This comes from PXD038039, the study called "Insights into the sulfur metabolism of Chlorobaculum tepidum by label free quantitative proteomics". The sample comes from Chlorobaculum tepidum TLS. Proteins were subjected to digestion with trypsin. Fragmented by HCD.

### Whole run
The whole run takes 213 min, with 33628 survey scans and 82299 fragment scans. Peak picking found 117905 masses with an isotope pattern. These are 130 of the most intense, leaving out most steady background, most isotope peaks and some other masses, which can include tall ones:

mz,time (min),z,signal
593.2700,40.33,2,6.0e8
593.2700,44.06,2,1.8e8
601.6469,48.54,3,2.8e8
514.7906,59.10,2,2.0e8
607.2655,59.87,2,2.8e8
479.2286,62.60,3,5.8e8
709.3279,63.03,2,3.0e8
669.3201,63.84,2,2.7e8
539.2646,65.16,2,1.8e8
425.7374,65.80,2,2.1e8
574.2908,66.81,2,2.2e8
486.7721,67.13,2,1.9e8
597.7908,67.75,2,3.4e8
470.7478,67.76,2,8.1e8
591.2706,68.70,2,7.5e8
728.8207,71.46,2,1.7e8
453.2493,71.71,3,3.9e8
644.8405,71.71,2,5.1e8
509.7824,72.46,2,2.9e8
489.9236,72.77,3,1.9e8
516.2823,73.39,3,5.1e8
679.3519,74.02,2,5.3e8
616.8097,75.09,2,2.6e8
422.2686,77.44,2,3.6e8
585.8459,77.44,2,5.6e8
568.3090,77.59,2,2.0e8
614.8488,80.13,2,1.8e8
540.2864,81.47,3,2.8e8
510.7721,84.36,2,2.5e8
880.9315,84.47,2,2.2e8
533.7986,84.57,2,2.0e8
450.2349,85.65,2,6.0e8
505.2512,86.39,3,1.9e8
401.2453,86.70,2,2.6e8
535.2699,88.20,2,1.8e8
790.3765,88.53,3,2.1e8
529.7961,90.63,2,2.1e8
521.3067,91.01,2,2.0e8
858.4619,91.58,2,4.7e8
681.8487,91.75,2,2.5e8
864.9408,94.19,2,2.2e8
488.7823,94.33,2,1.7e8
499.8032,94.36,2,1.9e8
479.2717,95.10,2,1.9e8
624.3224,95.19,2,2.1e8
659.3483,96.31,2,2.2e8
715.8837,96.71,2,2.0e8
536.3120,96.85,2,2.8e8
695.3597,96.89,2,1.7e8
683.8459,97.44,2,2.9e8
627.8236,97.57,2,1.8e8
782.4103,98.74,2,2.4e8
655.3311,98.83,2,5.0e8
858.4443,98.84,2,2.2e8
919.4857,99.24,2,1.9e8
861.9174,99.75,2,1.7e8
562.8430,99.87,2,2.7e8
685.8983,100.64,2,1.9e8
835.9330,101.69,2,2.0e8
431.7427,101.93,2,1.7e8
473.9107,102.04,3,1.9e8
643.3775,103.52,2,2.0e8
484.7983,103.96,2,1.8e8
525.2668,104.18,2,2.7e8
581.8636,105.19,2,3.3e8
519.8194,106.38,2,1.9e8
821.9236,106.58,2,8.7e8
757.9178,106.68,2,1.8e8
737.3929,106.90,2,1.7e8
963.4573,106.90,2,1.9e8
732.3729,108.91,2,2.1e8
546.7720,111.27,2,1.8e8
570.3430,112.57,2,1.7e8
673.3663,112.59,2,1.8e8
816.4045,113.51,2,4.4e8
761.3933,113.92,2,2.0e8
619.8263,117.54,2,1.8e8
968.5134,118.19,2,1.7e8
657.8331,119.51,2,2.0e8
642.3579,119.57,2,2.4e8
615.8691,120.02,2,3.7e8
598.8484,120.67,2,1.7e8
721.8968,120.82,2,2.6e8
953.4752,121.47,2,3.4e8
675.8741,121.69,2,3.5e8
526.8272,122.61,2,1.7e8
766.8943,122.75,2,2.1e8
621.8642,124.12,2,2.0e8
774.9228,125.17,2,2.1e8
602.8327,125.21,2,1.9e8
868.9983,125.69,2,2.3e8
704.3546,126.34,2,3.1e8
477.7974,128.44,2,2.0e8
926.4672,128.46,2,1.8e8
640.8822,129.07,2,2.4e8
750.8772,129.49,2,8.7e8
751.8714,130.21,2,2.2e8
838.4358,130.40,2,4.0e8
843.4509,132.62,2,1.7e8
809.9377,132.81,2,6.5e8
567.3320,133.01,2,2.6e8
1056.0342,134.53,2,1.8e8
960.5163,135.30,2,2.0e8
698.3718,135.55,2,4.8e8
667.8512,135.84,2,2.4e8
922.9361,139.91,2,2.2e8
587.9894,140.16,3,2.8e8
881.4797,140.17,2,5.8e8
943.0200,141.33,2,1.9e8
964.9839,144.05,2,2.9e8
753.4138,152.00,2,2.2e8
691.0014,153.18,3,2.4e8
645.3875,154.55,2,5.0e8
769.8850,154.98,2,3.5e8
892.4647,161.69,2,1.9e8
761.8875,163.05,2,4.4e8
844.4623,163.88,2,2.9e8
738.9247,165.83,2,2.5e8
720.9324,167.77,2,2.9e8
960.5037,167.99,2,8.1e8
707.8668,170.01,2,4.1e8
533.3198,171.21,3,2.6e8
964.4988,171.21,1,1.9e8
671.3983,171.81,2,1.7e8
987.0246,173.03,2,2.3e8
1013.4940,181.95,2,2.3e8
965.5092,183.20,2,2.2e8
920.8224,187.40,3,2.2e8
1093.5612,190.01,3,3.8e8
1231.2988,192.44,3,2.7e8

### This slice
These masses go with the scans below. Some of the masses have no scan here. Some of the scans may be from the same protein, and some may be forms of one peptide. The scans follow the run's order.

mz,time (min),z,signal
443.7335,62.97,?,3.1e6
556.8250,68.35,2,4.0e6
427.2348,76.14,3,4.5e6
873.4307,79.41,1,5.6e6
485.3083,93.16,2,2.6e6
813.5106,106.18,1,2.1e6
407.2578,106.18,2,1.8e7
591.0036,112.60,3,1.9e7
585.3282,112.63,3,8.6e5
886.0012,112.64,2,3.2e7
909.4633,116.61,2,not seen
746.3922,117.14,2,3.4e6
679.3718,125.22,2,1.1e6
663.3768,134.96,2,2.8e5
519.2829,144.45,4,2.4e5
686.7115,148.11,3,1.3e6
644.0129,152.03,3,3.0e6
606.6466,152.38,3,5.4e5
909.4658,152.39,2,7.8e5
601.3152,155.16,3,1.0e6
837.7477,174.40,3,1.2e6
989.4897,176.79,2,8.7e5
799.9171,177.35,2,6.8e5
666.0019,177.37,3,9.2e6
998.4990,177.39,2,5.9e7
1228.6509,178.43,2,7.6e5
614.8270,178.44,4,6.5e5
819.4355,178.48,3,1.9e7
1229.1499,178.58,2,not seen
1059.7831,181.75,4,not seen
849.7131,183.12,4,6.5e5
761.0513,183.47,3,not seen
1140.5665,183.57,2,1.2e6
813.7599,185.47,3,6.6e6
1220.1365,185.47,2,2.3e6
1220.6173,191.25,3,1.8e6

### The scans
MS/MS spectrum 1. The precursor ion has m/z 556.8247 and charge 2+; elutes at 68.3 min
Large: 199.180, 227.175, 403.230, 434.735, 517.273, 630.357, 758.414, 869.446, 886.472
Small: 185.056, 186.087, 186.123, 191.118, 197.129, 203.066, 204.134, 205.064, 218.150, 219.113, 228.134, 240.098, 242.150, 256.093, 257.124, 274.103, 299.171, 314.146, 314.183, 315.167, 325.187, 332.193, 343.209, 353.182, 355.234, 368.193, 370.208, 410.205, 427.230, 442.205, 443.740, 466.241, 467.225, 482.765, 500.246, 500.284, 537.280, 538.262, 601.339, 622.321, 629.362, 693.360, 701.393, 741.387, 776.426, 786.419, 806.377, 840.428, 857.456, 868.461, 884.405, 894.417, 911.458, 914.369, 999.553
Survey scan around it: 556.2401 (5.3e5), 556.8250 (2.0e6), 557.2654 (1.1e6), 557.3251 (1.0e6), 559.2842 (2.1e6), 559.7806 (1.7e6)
Call: LLQGAINAQGK - 0.99
Source protein: ATP phosphoribosyltransferase (hisG, Q8KB10)
Fragment assignments: internal QG at 186.087, y2-H2O at 186.123, a2 at 199.180, y2 at 204.134, b2 at 227.175, internal IN at 228.134, internal LQ at 242.150, internal QGA at 257.124, internal LQG at 299.171, internal NAQ at 314.146, y3-H2O at 314.183, y3-NH3 at 315.167, y3 at 332.193, b3 at 355.234, internal LQGA at 370.208, y4 at 403.230, internal INAQ at 427.230, y9++ at 443.740, y5-NH3 at 500.246, y10++ at 500.284, y5 at 517.273, y6 at 630.357, y7 at 701.393, y8-NH3 at 741.387, y8 at 758.414, y9-NH3 at 869.446, y9 at 886.472, y10 at 999.553

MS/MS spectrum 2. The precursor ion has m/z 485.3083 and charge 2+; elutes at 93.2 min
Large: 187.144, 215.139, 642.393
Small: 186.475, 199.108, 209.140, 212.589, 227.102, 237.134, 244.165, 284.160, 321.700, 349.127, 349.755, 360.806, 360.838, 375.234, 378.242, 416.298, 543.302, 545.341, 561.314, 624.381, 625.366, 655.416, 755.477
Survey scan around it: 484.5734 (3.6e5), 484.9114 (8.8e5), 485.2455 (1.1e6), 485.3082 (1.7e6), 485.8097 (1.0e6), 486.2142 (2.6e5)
Call: TLIPELKR - 0.99
Source protein: ATP phosphoribosyltransferase (hisG, Q8KB10)
Fragment assignments: a2 at 187.144, internal PE-CO at 199.108, b2 at 215.139, internal PE at 227.102, y5++ at 321.700, y6++ at 378.242, y3 at 416.298, y4 at 545.341, y5-H2O at 624.381, y5-NH3 at 625.366, y5 at 642.393, y6 at 755.477

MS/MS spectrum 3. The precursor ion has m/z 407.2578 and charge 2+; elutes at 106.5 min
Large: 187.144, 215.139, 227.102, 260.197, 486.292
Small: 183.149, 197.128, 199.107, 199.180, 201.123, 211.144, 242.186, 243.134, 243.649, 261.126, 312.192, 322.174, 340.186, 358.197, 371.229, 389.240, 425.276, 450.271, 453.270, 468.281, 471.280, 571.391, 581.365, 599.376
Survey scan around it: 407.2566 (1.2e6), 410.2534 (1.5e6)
Compared with scan 2, the neutral mass is about 156.10 Da lighter. Recurring here: that scan's b2. Moved by the same mass, divided by the ion's charge: scan 2's y3 to 260.197 (y2 here), y4 to 389.240 (y3 here), y5 to 486.292 (y4 here), y5++ to 243.649 (y4++ here), y6 to 599.376 (y5 here).
Call: TLIPELK - 0.99
Source protein: ATP phosphoribosyltransferase (hisG, Q8KB10)
Fragment assignments: internal IP-CO at 183.149, a2 at 187.144, b2-H2O at 197.128, internal PE-CO at 199.107, internal IP at 211.144, b2 at 215.139, internal PE at 227.102, y2-H2O at 242.186, internal EL at 243.134, y4++ at 243.649, y2 at 260.197, internal IPE-H2O at 322.174, internal IPE at 340.186, y3-H2O at 371.229, y3 at 389.240, b4 at 425.276, internal LIPE at 453.270, y4-H2O at 468.281, y4 at 486.292, y5-H2O at 581.365, y5 at 599.376

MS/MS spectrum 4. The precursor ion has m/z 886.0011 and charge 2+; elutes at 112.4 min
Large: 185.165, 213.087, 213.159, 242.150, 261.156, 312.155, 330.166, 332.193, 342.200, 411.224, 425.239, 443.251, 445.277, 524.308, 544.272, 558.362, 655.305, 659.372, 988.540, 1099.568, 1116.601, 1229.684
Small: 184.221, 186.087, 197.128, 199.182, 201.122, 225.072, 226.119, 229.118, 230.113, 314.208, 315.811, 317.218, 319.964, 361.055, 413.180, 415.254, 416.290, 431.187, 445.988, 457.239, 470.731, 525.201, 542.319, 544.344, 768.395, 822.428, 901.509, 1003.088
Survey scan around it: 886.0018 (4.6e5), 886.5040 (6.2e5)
Call: IVETVLQSNTQLIANK - 0.99
Source protein: ATP phosphoribosyltransferase (hisG, Q8KB10)
Fragment assignments: a2 at 185.165, internal AN at 186.087, internal TV at 201.122, b2 at 213.159, internal VE at 229.118, internal TQ at 230.113, internal LQ at 242.150, y2 at 261.156, internal VET-H2O at 312.155, a3 at 314.208, internal VET at 330.166, y3 at 332.193, b3 at 342.200, a4 at 415.254, b4-H2O at 425.239, internal QSNT at 431.187, b4 at 443.251, y4 at 445.277, internal NTQL at 457.239, b5-H2O at 524.308, b5 at 542.319, y5 at 558.362, y8 at 901.509, y9 at 988.540, y10-NH3 at 1099.568, y10 at 1116.601, y11 at 1229.684

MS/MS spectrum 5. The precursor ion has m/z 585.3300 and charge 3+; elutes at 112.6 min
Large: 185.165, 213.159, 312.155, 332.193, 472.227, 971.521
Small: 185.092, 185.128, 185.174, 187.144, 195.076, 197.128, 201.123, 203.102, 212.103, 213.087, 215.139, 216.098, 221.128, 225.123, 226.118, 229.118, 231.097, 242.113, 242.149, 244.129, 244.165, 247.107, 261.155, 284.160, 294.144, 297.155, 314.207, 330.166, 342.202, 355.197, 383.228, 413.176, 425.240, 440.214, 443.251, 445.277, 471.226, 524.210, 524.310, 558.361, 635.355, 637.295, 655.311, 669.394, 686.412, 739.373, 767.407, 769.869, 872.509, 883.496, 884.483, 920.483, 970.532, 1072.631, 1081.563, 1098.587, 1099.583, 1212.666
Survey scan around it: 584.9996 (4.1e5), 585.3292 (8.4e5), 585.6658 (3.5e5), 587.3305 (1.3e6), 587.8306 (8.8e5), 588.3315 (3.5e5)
Relative to scan 4, the neutral mass is about 17.02 Da lighter. Shared peaks include scan 4's b2, b3, b4, y2, y3, y4 and y5. Moved by the same mass: scan 4's y8 to 884.483, y9 to 971.521, y10 to 1099.583, y11 to 1212.666.
Call: IVETVLQSN[Ammonia-loss]TQLIANK - 0.60 or IVETVLQSNTQ[Ammonia-loss]LIANK - 0.05
Source protein: ATP phosphoribosyltransferase (hisG, Q8KB10), if the peptide is right
Fragment assignments, assuming the first: internal IA at 185.128, a2 at 185.165, internal TV at 201.123, internal ET-CO at 203.102, internal ET-H2O at 213.087, b2 at 213.159, internal QS at 216.098, internal VE at 229.118, internal ET at 231.097, internal LQ at 242.149, y2-NH3 at 244.129, y2 at 261.155, internal VET-H2O at 312.155, a3 at 314.207, internal VET at 330.166, y3 at 332.193, b3 at 342.202, b4-H2O at 425.240, internal N[Ammonia-loss]TQL at 440.214, b4 at 443.251, y4 at 445.277, b5-H2O at 524.310, y5 at 558.361, y6-NH3 at 669.394, y8 at 884.483, y9 at 971.521, y10-H2O at 1081.563, y10 at 1099.583, y11 at 1212.666

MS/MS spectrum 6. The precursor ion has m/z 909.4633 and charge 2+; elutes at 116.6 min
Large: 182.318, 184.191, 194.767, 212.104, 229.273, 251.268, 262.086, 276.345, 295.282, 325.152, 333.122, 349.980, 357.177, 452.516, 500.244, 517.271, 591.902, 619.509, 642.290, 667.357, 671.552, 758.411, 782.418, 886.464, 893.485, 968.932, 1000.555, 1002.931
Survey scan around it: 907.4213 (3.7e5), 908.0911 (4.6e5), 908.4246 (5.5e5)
Relative to scan 1, the neutral mass is about 705.28 Da heavier. The peaks in common include scan 1's y5, y8 and y9.
Call: IENMAM[Oxidation]LLQGAINAQGK - 0.80 or IENM[Oxidation]AMLLQGAINAQGK - 0.10
Source protein: ATP phosphoribosyltransferase (hisG, Q8KB10)
Fragment assignments, assuming the first: b3 at 357.177, y5-NH3 at 500.244, y5 at 517.271, b6-CH4SO at 642.290, y8 at 758.411, y9 at 886.464

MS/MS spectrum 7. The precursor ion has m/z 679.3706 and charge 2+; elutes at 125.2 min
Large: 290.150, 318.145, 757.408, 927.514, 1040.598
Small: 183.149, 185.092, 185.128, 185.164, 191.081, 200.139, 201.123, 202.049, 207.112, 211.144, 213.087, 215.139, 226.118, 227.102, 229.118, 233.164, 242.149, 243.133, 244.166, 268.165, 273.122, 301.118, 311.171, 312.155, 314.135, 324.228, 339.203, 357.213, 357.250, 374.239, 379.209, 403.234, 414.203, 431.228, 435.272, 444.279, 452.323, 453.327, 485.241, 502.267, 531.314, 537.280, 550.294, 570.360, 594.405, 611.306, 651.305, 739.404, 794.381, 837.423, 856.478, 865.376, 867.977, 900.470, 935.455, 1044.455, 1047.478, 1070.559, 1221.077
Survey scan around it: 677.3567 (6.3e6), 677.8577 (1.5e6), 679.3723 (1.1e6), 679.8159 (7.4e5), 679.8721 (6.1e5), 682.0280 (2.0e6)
Call: W[Dioxidation]VLAVPESSPIK - 0.90
Source protein: ATP phosphoribosyltransferase (hisG, Q8KB10)
Fragment assignments: internal PI-CO at 183.149, internal SP at 185.092, internal LA at 185.128, a1 at 191.081, internal PI at 211.144, internal PE at 227.102, internal AVP at 268.165, a2 at 290.150, internal PES at 314.135, b2 at 318.145, y3 at 357.250, y7++ at 379.209, a3 at 403.234, b3 at 431.228, y4 at 444.279, b4 at 502.267, y5 at 531.314, internal PESSPI at 611.306, y7-H2O at 739.404, y7 at 757.408, y8 at 856.478, y9 at 927.514, y10 at 1040.598

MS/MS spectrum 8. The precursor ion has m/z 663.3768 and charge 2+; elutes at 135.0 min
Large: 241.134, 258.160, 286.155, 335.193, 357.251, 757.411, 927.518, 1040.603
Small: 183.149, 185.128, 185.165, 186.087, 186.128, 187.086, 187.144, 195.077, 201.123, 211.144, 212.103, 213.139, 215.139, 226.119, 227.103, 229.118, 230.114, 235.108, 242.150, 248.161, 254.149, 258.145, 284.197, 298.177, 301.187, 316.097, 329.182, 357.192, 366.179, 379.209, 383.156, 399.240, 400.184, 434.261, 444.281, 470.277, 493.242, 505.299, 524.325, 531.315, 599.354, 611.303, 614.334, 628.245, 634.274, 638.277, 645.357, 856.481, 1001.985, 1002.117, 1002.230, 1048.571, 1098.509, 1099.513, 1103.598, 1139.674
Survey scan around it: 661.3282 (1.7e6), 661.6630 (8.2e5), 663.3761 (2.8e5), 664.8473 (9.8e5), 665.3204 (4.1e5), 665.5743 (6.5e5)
Against scan 7, the neutral mass is about 31.99 Da lighter. Shared peaks include scan 7's y3, y4, y5, y7, y7++, y8, y9 and y10. Shifted by that mass: scan 7's b2 to 286.155, b3 to 399.240, b4 to 470.277.
Call: WVLAVPESSPIK - 0.99
Source protein: ATP phosphoribosyltransferase (hisG, Q8KB10)
Fragment assignments: internal PI-CO at 183.149, internal LA at 185.128, internal PI at 211.144, internal PE at 227.103, a2 at 258.160, internal VLA at 284.197, b2 at 286.155, internal SPI at 298.177, y3 at 357.251, y7++ at 379.209, b3 at 399.240, y4 at 444.281, b4 at 470.277, y5 at 531.315, internal PESSPI at 611.303, y7 at 757.411, y8 at 856.481, y9 at 927.518, y10 at 1040.603, y11 at 1139.674

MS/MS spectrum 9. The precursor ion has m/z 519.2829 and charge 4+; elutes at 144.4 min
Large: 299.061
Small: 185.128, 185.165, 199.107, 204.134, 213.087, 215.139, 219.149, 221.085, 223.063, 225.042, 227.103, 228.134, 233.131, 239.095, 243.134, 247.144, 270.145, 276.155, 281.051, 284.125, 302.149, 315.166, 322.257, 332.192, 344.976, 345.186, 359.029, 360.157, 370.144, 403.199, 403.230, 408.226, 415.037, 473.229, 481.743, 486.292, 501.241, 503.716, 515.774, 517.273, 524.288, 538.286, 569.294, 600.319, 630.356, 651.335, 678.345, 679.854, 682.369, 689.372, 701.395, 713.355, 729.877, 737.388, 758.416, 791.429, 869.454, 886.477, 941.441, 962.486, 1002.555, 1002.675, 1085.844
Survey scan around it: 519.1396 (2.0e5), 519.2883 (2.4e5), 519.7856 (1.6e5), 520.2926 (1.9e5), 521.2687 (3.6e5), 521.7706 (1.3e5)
Relative to scan 1, the neutral mass is about 961.47 Da heavier. Shared peaks include that scan's y2, y3, y4, y5, y6, y7, y8 and y9.
Call: KKIENMAM[Oxidation]LLQGAINAQGK - 0.85 or KKIENM[Oxidation]AMLLQGAINAQGK - 0.10
Source protein: ATP phosphoribosyltransferase (hisG, Q8KB10)
Fragment assignments, assuming the first: y2 at 204.134, y3-NH3 at 315.166, y3 at 332.192, y4 at 403.230, b7++ at 408.226, b8-NH3++ at 473.229, b8++ at 481.743, y5 at 517.273, b9++ at 538.286, y6 at 630.356, y7 at 701.395, y8 at 758.416, y9-NH3 at 869.454, y9 at 886.477, b8 at 962.486

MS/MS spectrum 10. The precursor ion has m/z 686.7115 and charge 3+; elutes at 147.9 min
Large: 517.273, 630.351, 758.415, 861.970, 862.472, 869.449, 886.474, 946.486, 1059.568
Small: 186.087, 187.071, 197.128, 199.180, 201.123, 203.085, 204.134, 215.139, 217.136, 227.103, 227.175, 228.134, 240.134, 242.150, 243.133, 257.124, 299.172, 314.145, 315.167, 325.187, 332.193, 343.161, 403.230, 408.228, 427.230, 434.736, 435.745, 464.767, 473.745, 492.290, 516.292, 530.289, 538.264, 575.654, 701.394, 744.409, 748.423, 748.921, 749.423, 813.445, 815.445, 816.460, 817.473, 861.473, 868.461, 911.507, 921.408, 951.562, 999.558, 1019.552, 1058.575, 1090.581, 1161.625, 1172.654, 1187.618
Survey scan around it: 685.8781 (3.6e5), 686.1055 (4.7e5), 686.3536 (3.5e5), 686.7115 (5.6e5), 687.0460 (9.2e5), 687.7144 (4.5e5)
Compared with scan 9, the neutral mass is about 15.99 Da lighter. Recurring here: that scan's y2, y3, y4, y5, y6, y7, y8 and y9. Moved by the same mass, divided by the ion's charge: scan 9's b8 to 946.486, b8++ to 473.745, b9++ to 530.289.
Call: KKIENMAMLLQGAINAQGK - 0.99
Source protein: ATP phosphoribosyltransferase (hisG, Q8KB10)
Fragment assignments: internal QG at 186.087, internal LL-CO at 199.180, internal MA at 203.085, y2 at 204.134, internal IE-CO at 215.139, internal LL at 227.175, internal IN at 228.134, internal LQ at 242.150, internal IE at 243.133, internal QGA at 257.124, internal LQG at 299.172, internal NAQ at 314.145, y3-NH3 at 315.167, y3 at 332.193, y4 at 403.230, b7++ at 408.228, internal INAQ at 427.230, b8++ at 473.745, y5 at 517.273, b9++ at 530.289, y6 at 630.351, y7 at 701.394, b6 at 744.409, y8 at 758.415, b7 at 815.445, y9-NH3 at 869.449, y9 at 886.474, b8 at 946.486, y10 at 999.558, b9 at 1059.568, b10 at 1172.654

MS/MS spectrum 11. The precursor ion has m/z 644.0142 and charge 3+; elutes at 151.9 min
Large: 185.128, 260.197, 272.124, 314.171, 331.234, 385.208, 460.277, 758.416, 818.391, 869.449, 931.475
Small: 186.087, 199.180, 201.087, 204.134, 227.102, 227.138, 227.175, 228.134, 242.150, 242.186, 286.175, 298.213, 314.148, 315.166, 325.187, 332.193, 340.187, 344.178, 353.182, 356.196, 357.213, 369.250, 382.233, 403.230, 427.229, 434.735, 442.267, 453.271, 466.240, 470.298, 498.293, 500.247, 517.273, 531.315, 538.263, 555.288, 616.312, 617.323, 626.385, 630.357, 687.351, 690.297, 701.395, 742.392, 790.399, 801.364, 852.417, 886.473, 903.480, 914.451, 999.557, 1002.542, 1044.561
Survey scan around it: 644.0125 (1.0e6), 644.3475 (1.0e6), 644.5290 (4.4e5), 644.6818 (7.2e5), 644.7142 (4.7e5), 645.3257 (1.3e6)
Relative to scan 10, this peptide measures about 128.09 Da lighter. The peaks in common include that scan's y3, y4, y5, y6, y7, y8, y9 and y10. Moved by the same mass, divided by the ion's charge: scan 10's b6 to 616.312 (b5 here), b7 to 687.351 (b6 here), b7++ to 344.178 (b6++ here), b8 to 818.391 (b7 here), b9 to 931.475 (b8 here).
Call: KIENMAMLLQGAINAQGK - 0.99
Source protein: ATP phosphoribosyltransferase (hisG, Q8KB10)
Fragment assignments: y2 at 204.134, internal GAI at 242.150, b2 at 242.186, internal NAQ at 314.148, y3-NH3 at 315.166, y3 at 332.193, b6++ at 344.178, internal GAIN at 356.196, y4 at 403.230, internal INAQ at 427.229, b8++ at 466.240, y5-NH3 at 500.247, y5 at 517.273, b5 at 616.312, y6 at 630.357, b6 at 687.351, y7 at 701.395, y8 at 758.416, a7 at 790.399, b7-NH3 at 801.364, b7 at 818.391, y9-NH3 at 869.449, y9 at 886.473, a8 at 903.480, b8-NH3 at 914.451, b8 at 931.475, y10 at 999.557, b9 at 1044.561

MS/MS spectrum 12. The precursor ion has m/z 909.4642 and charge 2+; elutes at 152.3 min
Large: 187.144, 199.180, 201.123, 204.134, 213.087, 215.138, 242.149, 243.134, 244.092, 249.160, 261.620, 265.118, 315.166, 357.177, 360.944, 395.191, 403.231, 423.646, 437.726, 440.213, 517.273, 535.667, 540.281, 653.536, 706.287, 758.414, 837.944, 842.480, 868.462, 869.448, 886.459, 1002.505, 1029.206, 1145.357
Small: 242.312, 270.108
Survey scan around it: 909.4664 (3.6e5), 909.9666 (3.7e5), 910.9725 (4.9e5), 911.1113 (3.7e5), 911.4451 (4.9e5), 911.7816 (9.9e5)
Compared with scan 9, this peptide measures about 256.19 Da lighter. The peaks in common include that scan's y2, y4, y5 and y8. Shifted by that mass: scan 9's b8 to 706.287 (b6 here).
Call: IENMAM[Oxidation]LLQGAINAQGK - 0.95 or IENM[Oxidation]AMLLQGAINAQGK - 0.05
Source protein: ATP phosphoribosyltransferase (hisG, Q8KB10)
Fragment assignments, assuming the first: y2 at 204.134, a2 at 215.138, internal LQ at 242.149, b2 at 243.134, internal EN at 244.092, y3-NH3 at 315.166, b3 at 357.177, y4 at 403.231, y5 at 517.273, b6 at 706.287, y8 at 758.414, b8-CH4SO at 868.462, y9-NH3 at 869.448

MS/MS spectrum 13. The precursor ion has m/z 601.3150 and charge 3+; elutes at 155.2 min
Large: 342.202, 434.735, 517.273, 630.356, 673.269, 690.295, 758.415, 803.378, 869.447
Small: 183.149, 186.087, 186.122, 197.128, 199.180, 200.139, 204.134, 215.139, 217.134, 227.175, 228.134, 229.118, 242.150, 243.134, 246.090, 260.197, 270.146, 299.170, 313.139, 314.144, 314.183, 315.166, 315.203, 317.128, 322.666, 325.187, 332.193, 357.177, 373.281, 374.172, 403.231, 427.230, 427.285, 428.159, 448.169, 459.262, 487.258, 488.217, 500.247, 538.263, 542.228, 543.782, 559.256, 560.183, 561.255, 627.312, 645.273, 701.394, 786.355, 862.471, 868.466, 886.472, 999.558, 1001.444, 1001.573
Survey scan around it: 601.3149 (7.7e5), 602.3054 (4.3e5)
Relative to scan 12, this peptide measures about 15.99 Da lighter. Shared peaks include scan 12's b2, b3, y2, y4, y5 and y8. Shifted by that mass: that scan's b6 to 690.295.
Call: IENMAMLLQGAINAQGK - 0.99
Source protein: ATP phosphoribosyltransferase (hisG, Q8KB10)
Fragment assignments: internal QG at 186.087, y2-H2O at 186.122, internal LL-CO at 199.180, internal IN-CO at 200.139, y2 at 204.134, a2 at 215.139, internal LL at 227.175, internal IN at 228.134, internal LQ at 242.150, b2 at 243.134, internal NM at 246.090, internal LQG at 299.170, internal NAQ at 314.144, y3-H2O at 314.183, y3-NH3 at 315.166, internal NMA at 317.128, y3 at 332.193, b3 at 357.177, y4 at 403.231, internal INAQ at 427.230, internal NMAM at 448.169, b4 at 488.217, y5-NH3 at 500.247, y5 at 517.273, b5-NH3 at 542.228, b5 at 559.256, y6 at 630.356, b6-NH3 at 673.269, b6 at 690.295, y7 at 701.394, y8 at 758.415, b7-NH3 at 786.355, b7 at 803.378, y9-NH3 at 869.447, y9 at 886.472, y10 at 999.558

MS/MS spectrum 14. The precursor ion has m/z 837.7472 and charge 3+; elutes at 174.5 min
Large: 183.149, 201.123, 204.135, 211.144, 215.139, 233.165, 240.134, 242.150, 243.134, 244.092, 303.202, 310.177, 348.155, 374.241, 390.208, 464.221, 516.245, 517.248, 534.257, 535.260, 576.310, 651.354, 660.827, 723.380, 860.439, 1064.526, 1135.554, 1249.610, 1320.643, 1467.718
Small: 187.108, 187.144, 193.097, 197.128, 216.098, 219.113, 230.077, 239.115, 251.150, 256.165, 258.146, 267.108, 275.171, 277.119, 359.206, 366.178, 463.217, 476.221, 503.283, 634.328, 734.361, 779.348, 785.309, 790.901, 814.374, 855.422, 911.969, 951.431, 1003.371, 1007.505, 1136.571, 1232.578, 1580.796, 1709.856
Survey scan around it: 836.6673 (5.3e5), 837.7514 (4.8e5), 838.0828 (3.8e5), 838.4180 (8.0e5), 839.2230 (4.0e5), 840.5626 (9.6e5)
Call: GSLQDSTLELFANAGFHFSVQSR - 0.99
Source protein: ATP phosphoribosyltransferase (hisG, Q8KB10)
Fragment assignments: internal SV at 187.108, internal TL-CO at 187.144, internal TL-H2O at 197.128, internal SL at 201.123, internal TL at 215.139, internal QS at 216.098, internal FA at 219.113, b3-H2O at 240.134, internal LQ at 242.150, internal LE at 243.134, internal QD at 244.092, b3 at 258.146, y3 at 390.208, internal LELF at 503.283, y5 at 576.310, y12++ at 660.827, y6 at 723.380, y13++ at 734.361, y14++ at 790.901, y15++ at 855.422, y7 at 860.439, y16++ at 911.969, y8 at 1007.505, y9 at 1064.526, y10 at 1135.554, y11-NH3 at 1232.578, y11 at 1249.610, y12 at 1320.643, y13 at 1467.718, y14 at 1580.796, y15 at 1709.856

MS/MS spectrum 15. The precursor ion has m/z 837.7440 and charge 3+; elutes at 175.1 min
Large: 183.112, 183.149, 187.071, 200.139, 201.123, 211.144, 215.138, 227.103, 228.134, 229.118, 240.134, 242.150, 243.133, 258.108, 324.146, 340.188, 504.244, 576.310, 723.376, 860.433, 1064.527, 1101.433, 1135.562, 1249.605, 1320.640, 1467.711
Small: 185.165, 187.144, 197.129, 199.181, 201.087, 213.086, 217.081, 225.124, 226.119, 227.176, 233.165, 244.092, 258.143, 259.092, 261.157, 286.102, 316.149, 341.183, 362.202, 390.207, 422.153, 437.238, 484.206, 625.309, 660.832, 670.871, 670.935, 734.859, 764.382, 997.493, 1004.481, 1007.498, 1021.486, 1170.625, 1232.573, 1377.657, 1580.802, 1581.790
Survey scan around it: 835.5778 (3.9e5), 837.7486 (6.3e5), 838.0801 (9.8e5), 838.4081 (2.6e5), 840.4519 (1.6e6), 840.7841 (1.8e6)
Same precursor as scan 14. The peaks in common include that scan's y8, y9, y10, y11, y12, y12++, y13 and y14.
Call: GSLQDSTLELFANAGFHFSVQSR - 0.99
Source protein: ATP phosphoribosyltransferase (hisG, Q8KB10)
Fragment assignments: b3-H2O at 240.134, b3 at 258.143, y3 at 390.207, b5-NH3 at 484.206, y5 at 576.310, y11++ at 625.309, y12++ at 660.832, y6 at 723.376, y7 at 860.433, y18-NH3++ at 997.493, y8 at 1007.498, y9 at 1064.527, y10 at 1135.562, y11-NH3 at 1232.573, y11 at 1249.605, y12 at 1320.640, y13 at 1467.711, y14 at 1580.802

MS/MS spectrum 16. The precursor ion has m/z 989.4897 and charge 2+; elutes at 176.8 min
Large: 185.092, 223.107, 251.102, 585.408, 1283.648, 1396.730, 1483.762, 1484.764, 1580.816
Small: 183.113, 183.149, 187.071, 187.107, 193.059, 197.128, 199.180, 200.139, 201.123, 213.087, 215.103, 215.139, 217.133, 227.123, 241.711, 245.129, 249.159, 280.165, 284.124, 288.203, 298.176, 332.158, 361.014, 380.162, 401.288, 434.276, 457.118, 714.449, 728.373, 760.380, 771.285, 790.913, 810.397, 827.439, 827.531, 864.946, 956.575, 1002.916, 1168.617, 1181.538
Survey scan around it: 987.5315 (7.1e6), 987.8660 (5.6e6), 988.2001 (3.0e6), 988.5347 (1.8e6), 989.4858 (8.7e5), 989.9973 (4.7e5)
Call: SYFPSIDD[Dehydrated]DELEAILIR - 0.45 or SYFPSIDDD[Dehydrated]ELEAILIR - 0.40
Source protein: ATP phosphoribosyltransferase (hisG, Q8KB10)
Fragment assignments, assuming the first: internal SI-H2O at 183.113, internal PS at 185.092, internal SI at 201.123, internal FP-CO at 217.133, a2 at 223.107, internal FP at 245.129, b2 at 251.102, internal PSI-H2O at 280.165, y2 at 288.203, internal PSI at 298.176, internal FPS at 332.158, b3-H2O at 380.162, y3 at 401.288, internal DD[Dehydrated]DE at 457.118, y5 at 585.408, y6 at 714.449, y14++ at 790.913, y7 at 827.531, y8 at 956.575, y10 at 1168.617, y11 at 1283.648, y12 at 1396.730, y13 at 1483.762, y13 M+1 at 1484.764, y14 at 1580.816

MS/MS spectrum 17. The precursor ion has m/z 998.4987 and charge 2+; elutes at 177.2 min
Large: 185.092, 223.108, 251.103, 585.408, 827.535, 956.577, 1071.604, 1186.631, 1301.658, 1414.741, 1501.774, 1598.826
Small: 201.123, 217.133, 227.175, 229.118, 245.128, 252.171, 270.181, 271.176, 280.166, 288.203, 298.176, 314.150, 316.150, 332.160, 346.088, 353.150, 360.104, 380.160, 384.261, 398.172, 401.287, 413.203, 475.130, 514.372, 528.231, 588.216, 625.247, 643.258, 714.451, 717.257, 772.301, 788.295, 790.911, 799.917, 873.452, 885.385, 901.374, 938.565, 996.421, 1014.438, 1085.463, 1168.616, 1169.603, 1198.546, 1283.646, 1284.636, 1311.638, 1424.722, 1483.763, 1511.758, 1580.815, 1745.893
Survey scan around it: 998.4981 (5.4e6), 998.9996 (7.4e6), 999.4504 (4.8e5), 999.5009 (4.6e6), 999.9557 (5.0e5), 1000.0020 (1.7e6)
Call: SYFPSIDDDELEAILIR - 0.99
Source protein: ATP phosphoribosyltransferase (hisG, Q8KB10)
Fragment assignments: internal PS at 185.092, internal SI at 201.123, internal FP-CO at 217.133, a2 at 223.108, internal IL at 227.175, internal ID at 229.118, internal FP at 245.128, b2 at 251.103, y2-NH3 at 271.176, internal PSI-H2O at 280.166, y2 at 288.203, internal PSI at 298.176, internal FPS-H2O at 314.150, internal SID at 316.150, internal FPS at 332.160, internal DDD at 346.088, internal DDE at 360.104, b3-H2O at 380.160, y3-NH3 at 384.261, b3 at 398.172, y3 at 401.287, internal PSID at 413.203, internal DDDE at 475.130, y4 at 514.372, internal PSIDD at 528.231, y5 at 585.408, internal PSIDDD at 643.258, y6 at 714.451, y14-H2O++ at 790.911, y14++ at 799.917, y7 at 827.535, y15++ at 873.452, y8-H2O at 938.565, y8 at 956.577, y9 at 1071.604, y10-H2O at 1168.616, y10-NH3 at 1169.603, y10 at 1186.631, y11-H2O at 1283.646, y11-NH3 at 1284.636, y11 at 1301.658, y12 at 1414.741, y13-H2O at 1483.763, y13 at 1501.774, y14-H2O at 1580.815, y14 at 1598.826, y15 at 1745.893

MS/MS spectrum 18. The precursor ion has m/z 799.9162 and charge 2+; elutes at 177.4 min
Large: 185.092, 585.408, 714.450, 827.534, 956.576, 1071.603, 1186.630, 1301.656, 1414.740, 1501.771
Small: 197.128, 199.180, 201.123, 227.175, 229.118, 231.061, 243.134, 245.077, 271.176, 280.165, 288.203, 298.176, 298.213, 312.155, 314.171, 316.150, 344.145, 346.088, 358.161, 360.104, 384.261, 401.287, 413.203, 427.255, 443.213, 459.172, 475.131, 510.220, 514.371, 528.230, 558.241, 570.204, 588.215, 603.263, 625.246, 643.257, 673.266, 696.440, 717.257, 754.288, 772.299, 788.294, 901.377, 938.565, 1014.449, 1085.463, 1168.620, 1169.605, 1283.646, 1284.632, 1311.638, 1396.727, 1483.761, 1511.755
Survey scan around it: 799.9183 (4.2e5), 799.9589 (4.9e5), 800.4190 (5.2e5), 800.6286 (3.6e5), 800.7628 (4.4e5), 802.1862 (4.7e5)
Against scan 17, this peptide measures about 397.16 Da lighter. Recurring here: that scan's y6, y7, y8, y9, y10, y11, y12 and y13.
Call: PSIDDDELEAILIR - 0.99
Source protein: ATP phosphoribosyltransferase (hisG, Q8KB10)
Fragment assignments: b2 at 185.092, internal IL-CO at 199.180, internal SI at 201.123, internal IL at 227.175, internal ID at 229.118, internal DD at 231.061, internal EL at 243.134, internal DE at 245.077, y2-NH3 at 271.176, b3-H2O at 280.165, y2 at 288.203, b3 at 298.176, internal AIL at 298.213, internal LEA at 314.171, internal SID at 316.150, internal IDD at 344.145, internal DDD at 346.088, internal DEL at 358.161, internal DDE at 360.104, y3-NH3 at 384.261, y3 at 401.287, b4 at 413.203, internal LEAI at 427.255, internal ELEA at 443.213, internal IDDD at 459.172, internal DDDE at 475.131, b5-H2O at 510.220, y4 at 514.371, b5 at 528.230, y5 at 585.408, b6-H2O at 625.246, b6 at 643.257, y6-H2O at 696.440, y6 at 714.450, b7-H2O at 754.288, b7 at 772.299, y7 at 827.534, y8-H2O at 938.565, y8 at 956.576, y9 at 1071.603, b10 at 1085.463, y10-H2O at 1168.620, y10-NH3 at 1169.605, y10 at 1186.630, y11-H2O at 1283.646, y11-NH3 at 1284.632, y11 at 1301.656, b12 at 1311.638, y12-H2O at 1396.727, y12 at 1414.740, y13-H2O at 1483.761, y13 at 1501.771

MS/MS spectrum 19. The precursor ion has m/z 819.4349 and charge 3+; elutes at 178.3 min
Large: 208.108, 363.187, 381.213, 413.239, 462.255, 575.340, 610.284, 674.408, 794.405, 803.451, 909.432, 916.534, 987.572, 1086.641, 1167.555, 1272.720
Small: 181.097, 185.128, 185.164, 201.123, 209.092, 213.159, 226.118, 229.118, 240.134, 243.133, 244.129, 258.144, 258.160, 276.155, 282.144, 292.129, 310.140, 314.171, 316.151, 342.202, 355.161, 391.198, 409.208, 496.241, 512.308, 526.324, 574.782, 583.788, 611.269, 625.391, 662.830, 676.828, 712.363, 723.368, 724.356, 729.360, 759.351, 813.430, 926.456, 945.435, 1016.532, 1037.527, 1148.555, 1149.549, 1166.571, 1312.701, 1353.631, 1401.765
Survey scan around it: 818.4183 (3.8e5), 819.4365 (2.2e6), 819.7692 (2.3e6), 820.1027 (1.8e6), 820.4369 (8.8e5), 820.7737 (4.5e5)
Call: QPTVSDLADKEWVALEVIVSEK - 0.99
Source protein: ATP phosphoribosyltransferase (hisG, Q8KB10)
Fragment assignments: internal LA at 185.128, internal VI-CO at 185.164, internal TV at 201.123, b2-H2O at 208.108, b2-NH3 at 209.092, internal VI at 213.159, b2 at 226.118, internal DL at 229.118, internal LE at 243.133, internal DK at 244.129, y2-H2O at 258.144, y2 at 276.155, b3-NH3 at 310.140, internal ALE at 314.171, internal SDL at 316.151, internal LEV at 342.202, y3 at 363.187, b4-NH3 at 409.208, internal VALE at 413.239, y4 at 462.255, b5-NH3 at 496.241, y5 at 575.340, b11-H2O++ at 583.788, b6-H2O at 610.284, b6-NH3 at 611.269, y6 at 674.408, b12-H2O++ at 676.828, b7-H2O at 723.368, b7-NH3 at 724.356, b8-H2O at 794.405, y7 at 803.451, precursor-H2O+++ at 813.430, b9-H2O at 909.432, y8 at 916.534, y9 at 987.572, b10-H2O at 1037.527, y10 at 1086.641, b11-H2O at 1166.571, b11-NH3 at 1167.555, y11 at 1272.720, b12-NH3 at 1353.631, y12 at 1401.765

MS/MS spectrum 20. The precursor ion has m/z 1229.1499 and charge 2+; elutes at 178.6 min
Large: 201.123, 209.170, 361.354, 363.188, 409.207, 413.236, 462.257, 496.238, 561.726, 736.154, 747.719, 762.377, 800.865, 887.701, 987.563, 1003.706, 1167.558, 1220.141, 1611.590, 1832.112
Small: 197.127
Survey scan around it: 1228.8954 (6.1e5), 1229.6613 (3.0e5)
Call: QPTVSDLADKEWVALEVIVSEK with an M+1 precursor - 0.60
Source protein: ATP phosphoribosyltransferase (hisG, Q8KB10), if the peptide is right
Fragment assignments: internal TV at 201.123, y3 at 363.188, b4-NH3 at 409.207, internal VALE at 413.236, y4 at 462.257, b5-NH3 at 496.238, b14-NH3++ at 762.377, y9 at 987.563, b11-NH3 at 1167.558, precursor-NH3++ at 1220.141

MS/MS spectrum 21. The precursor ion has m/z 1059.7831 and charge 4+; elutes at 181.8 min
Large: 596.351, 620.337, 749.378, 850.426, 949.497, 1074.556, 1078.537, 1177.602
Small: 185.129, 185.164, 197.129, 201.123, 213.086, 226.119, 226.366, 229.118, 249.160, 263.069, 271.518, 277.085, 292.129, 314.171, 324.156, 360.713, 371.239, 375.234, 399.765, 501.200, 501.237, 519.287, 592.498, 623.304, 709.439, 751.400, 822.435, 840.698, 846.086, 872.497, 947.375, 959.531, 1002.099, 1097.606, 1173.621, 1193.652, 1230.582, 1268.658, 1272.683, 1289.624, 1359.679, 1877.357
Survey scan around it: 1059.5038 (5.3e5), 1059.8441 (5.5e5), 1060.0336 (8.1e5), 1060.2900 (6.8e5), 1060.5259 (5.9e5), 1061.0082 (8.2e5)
Call: YLAENGVNASVEFSWGATEVKPPELADAIVEVTETGSSLR - 0.60
Source protein: ATP phosphoribosyltransferase (hisG, Q8KB10), if the peptide is right
Fragment assignments: a2 at 249.160, internal LAE at 314.171, internal PPE at 324.156, y3 at 375.234, y5 at 519.287, y6 at 620.337, internal PPELAD at 623.304, y7 at 749.378, y16-NH3++ at 822.435, y8 at 850.426, y9 at 949.497, y10 at 1078.537, y11 at 1177.602, y12-H2O at 1272.683

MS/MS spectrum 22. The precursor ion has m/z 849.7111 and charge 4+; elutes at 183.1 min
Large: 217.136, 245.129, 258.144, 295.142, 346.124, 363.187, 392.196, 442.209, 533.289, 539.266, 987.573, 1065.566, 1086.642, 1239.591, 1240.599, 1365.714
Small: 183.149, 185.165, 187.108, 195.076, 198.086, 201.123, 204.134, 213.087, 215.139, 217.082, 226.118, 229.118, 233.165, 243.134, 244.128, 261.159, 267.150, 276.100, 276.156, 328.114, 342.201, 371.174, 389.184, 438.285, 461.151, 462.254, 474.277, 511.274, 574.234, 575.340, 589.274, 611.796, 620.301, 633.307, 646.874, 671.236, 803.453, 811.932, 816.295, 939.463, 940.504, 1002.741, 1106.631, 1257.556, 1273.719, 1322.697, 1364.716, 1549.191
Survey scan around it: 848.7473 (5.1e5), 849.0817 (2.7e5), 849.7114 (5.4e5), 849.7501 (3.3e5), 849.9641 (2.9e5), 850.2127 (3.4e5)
Call: IMSGIPALRQPTVSDLADKEWVALEVIVSEK with an M+1 precursor - 0.80 or IMSGIPALRQ[Deamidated]PTVSDLADKEWVALEVIVSEK - 0.05
Source protein: ATP phosphoribosyltransferase (hisG, Q8KB10)
Fragment assignments, assuming the first: a2 at 217.136, b2 at 245.129, y2-H2O at 258.144, internal MSG at 276.100, y2 at 276.156, internal LEV at 342.201, y3 at 363.187, b4-H2O at 371.174, b4 at 389.184, internal PALR at 438.285, y4 at 462.254, y5 at 575.340, y7 at 803.453, y9 at 987.573, y19++ at 1065.566, y10 at 1086.642

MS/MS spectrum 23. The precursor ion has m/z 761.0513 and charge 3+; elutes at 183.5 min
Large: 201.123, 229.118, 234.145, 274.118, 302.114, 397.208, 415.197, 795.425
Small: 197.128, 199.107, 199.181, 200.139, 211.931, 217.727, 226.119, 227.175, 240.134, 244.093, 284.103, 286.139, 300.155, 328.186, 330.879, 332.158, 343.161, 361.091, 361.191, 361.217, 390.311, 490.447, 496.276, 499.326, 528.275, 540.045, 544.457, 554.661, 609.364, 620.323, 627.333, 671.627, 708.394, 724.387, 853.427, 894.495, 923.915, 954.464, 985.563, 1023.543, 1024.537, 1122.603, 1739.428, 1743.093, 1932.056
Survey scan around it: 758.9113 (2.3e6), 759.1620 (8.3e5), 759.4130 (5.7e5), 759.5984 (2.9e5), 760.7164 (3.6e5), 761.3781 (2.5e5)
Call: DWIIETDADVVEVADLVYSK with an M+1 precursor - 0.99
Source protein: ATP phosphoribosyltransferase (hisG, Q8KB10)
Fragment assignments: y3++ at 199.107, internal II-CO at 199.181, internal VE-CO at 201.123, internal II at 227.175, internal VE at 229.118, y2 at 234.145, a2 at 274.118, b2-H2O at 284.103, internal ADV at 286.139, internal EVA at 300.155, b2 at 302.114, internal VVE at 328.186, y3 at 397.208, b3 at 415.197, y4 at 496.276, y5 at 609.364, y6 at 724.387, y7 at 795.425, y8 at 894.495, y9 at 1023.543, y10 at 1122.603

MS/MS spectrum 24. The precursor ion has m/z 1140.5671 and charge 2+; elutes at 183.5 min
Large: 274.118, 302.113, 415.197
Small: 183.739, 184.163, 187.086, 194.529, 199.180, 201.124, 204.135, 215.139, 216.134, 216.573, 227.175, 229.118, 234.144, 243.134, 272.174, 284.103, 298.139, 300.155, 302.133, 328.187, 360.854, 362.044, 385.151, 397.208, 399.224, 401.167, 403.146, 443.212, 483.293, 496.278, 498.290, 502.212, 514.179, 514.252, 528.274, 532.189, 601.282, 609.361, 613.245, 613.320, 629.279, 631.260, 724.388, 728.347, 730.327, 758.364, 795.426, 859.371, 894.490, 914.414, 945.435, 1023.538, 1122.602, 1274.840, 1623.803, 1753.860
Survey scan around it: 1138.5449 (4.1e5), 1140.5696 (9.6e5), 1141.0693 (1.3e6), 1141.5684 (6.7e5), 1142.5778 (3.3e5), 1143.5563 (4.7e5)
Call: DWIIETDADVVEVADLVYSK - 0.99
Source protein: ATP phosphoribosyltransferase (hisG, Q8KB10)
Fragment assignments: internal II-CO at 199.180, internal VE-CO at 201.124, internal IE-CO at 215.139, y2-H2O at 216.134, internal II at 227.175, internal VE at 229.118, y2 at 234.144, internal IE at 243.134, a2 at 274.118, b2-H2O at 284.103, internal EVA at 300.155, b2 at 302.113, internal VVE at 328.187, y3 at 397.208, internal VEVA at 399.224, internal DADV at 401.167, internal TDAD at 403.146, b3 at 415.197, internal DVVE at 443.212, y4 at 496.278, y5 at 609.361, y6 at 724.388, b6 at 758.364, y7 at 795.426, y8 at 894.490, y9 at 1023.538, y10 at 1122.602, y15 at 1623.803

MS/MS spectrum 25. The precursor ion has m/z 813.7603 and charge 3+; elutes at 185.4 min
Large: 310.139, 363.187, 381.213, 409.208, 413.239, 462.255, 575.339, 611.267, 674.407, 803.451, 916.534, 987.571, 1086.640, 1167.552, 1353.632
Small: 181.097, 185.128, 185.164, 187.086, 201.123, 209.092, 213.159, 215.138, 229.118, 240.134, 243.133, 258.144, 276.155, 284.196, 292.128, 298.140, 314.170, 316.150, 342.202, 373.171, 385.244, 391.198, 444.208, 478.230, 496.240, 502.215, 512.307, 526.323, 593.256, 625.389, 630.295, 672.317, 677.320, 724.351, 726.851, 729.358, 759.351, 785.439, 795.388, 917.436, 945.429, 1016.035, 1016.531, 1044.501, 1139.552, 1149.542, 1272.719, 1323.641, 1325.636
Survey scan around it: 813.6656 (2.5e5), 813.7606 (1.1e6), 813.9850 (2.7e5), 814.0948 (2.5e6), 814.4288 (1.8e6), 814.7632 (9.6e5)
Against scan 19, the neutral mass is about 17.02 Da lighter. Recurring here: that scan's y4, y5, y6, y7, y8, y9, y10 and y11. Moved by the same mass: that scan's b2 to 209.092.
Call: [Gln->pyro-Glu]-QPTVSDLADKEWVALEVIVSEK - 0.99
Source protein: ATP phosphoribosyltransferase (hisG, Q8KB10)
Fragment assignments: a2 at 181.097, internal LA at 185.128, internal VI-CO at 185.164, internal TV at 201.123, b2 at 209.092, internal VI at 213.159, internal LE-CO at 215.138, internal DL at 229.118, internal LE at 243.133, y2-H2O at 258.144, y2 at 276.155, internal VAL at 284.196, b3-H2O at 292.128, internal SDL-H2O at 298.140, b3 at 310.139, internal ALE at 314.170, internal SDL at 316.150, internal LEV at 342.202, y3 at 363.187, internal DKE at 373.171, a4 at 381.213, b4-H2O at 391.198, b4 at 409.208, internal VALE at 413.239, internal ADKE at 444.208, y4 at 462.255, b5-H2O at 478.230, b5 at 496.240, y5 at 575.339, b6-H2O at 593.256, b6 at 611.267, y6 at 674.407, b12++ at 677.320, b7 at 724.351, b13++ at 726.851, y7-H2O at 785.439, b8 at 795.388, y7 at 803.451, y8 at 916.534, y9 at 987.571, y18++ at 1016.035, y18++ M+1 at 1016.531, y10 at 1086.640, a11 at 1139.552, b11-H2O at 1149.542, b11 at 1167.552, y11 at 1272.719, a12 at 1325.636, b12 at 1353.632

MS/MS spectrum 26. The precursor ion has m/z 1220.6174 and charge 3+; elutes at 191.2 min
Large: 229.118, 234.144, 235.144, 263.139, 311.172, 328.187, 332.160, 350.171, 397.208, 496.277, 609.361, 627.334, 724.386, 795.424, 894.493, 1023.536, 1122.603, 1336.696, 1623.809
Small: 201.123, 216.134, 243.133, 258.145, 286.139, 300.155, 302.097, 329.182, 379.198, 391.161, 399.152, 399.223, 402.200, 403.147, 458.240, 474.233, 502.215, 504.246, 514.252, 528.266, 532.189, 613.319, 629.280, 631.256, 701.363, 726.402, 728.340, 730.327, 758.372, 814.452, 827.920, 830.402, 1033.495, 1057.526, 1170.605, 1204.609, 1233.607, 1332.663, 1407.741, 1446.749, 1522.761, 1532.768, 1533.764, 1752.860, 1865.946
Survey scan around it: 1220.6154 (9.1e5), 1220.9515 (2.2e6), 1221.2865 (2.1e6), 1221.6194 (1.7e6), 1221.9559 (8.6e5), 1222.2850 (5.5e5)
Against scan 24, the neutral mass is about 1379.71 Da heavier. Shared peaks include that scan's y4, y5, y6, y7, y8, y9, y10 and y15.
Call: YVSLGAFDAGLTGKDWIIETDADVVEVADLVYSK - 0.99
Source protein: ATP phosphoribosyltransferase (hisG, Q8KB10)
Fragment assignments: internal SL at 201.123, y2-H2O at 216.134, internal VE at 229.118, y2 at 234.144, a2 at 235.144, internal IE at 243.133, internal SLG at 258.145, b2 at 263.139, internal ADV at 286.139, internal EVA at 300.155, internal DAD at 302.097, internal VVE at 328.187, internal SLGA at 329.182, b3-H2O at 332.160, b3 at 350.171, y3-H2O at 379.198, internal GAFD at 391.161, y3 at 397.208, internal VEVA at 399.223, internal TGKD at 402.200, internal TDAD at 403.147, y4 at 496.277, y5 at 609.361, y6 at 724.386, y7 at 795.424, y8 at 894.493, y9 at 1023.536, y10 at 1122.603, y21++ at 1204.609, y12 at 1336.696, y13 at 1407.741, y14 at 1522.761, y15 at 1623.809, y16 at 1752.860, y17 at 1865.946

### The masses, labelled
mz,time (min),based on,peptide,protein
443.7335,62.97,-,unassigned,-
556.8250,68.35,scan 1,LLQGAINAQGK,hisG
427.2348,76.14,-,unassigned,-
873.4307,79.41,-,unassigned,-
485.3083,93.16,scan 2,TLIPELKR,hisG
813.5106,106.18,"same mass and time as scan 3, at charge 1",TLIPELK,hisG
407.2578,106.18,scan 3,TLIPELK,hisG
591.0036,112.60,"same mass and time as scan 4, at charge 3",IVETVLQSNTQLIANK,hisG
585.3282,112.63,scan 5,IVETVLQSN[Ammonia-loss]TQLIANK (uncertain),"hisG, if the peptide is right"
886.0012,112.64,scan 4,IVETVLQSNTQLIANK,hisG
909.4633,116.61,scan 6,IENMAM[Oxidation]LLQGAINAQGK (site uncertain),hisG
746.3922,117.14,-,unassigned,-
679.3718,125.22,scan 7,W[Dioxidation]VLAVPESSPIK,hisG
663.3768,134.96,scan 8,WVLAVPESSPIK,hisG
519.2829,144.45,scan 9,KKIENMAM[Oxidation]LLQGAINAQGK (site uncertain),hisG
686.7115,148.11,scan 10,KKIENMAMLLQGAINAQGK,hisG
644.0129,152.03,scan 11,KIENMAMLLQGAINAQGK,hisG
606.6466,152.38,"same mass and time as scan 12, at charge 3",IENMAM[Oxidation]LLQGAINAQGK (site uncertain),hisG
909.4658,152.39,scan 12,IENMAM[Oxidation]LLQGAINAQGK (site uncertain),hisG
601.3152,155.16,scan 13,IENMAMLLQGAINAQGK,hisG
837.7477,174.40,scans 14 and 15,GSLQDSTLELFANAGFHFSVQSR,hisG
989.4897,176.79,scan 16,SYFPSIDD[Dehydrated]DELEAILIR (site uncertain),hisG
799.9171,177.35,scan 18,PSIDDDELEAILIR,hisG
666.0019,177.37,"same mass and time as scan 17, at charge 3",SYFPSIDDDELEAILIR,hisG
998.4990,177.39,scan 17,SYFPSIDDDELEAILIR,hisG
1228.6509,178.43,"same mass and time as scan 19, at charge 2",QPTVSDLADKEWVALEVIVSEK,hisG
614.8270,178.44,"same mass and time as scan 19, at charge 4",QPTVSDLADKEWVALEVIVSEK,hisG
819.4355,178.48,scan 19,QPTVSDLADKEWVALEVIVSEK,hisG
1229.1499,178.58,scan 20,QPTVSDLADKEWVALEVIVSEK with an M+1 precursor (uncertain),"hisG, if the peptide is right"
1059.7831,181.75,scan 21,YLAENGVNASVEFSWGATEVKPPELADAIVEVTETGSSLR (uncertain),"hisG, if the peptide is right"
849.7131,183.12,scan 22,IMSGIPALRQPTVSDLADKEWVALEVIVSEK with an M+1 precursor (uncertain),hisG
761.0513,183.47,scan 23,DWIIETDADVVEVADLVYSK with an M+1 precursor,hisG
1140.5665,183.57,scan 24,DWIIETDADVVEVADLVYSK,hisG
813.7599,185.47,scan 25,[Gln->pyro-Glu]-QPTVSDLADKEWVALEVIVSEK,hisG
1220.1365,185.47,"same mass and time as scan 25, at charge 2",[Gln->pyro-Glu]-QPTVSDLADKEWVALEVIVSEK,hisG
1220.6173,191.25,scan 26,YVSLGAFDAGLTGKDWIIETDADVVEVADLVYSK,hisG

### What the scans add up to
- Scans 1, 2, 3, 4, 6, 7, 8, 9, 10, 11, 12, 13, 14, 15, 16, 17, 18, 19, 22, 23, 24, 25 and 26: 15 peptides of ATP phosphoribosyltransferase (hisG, Q8KB10). These scans cover residues 14-53, 60-93, 101-112, 178-193, 203-221, 236-266 and 270-277 of its 293 residues. Scans 5, 20 and 21 may belong here too.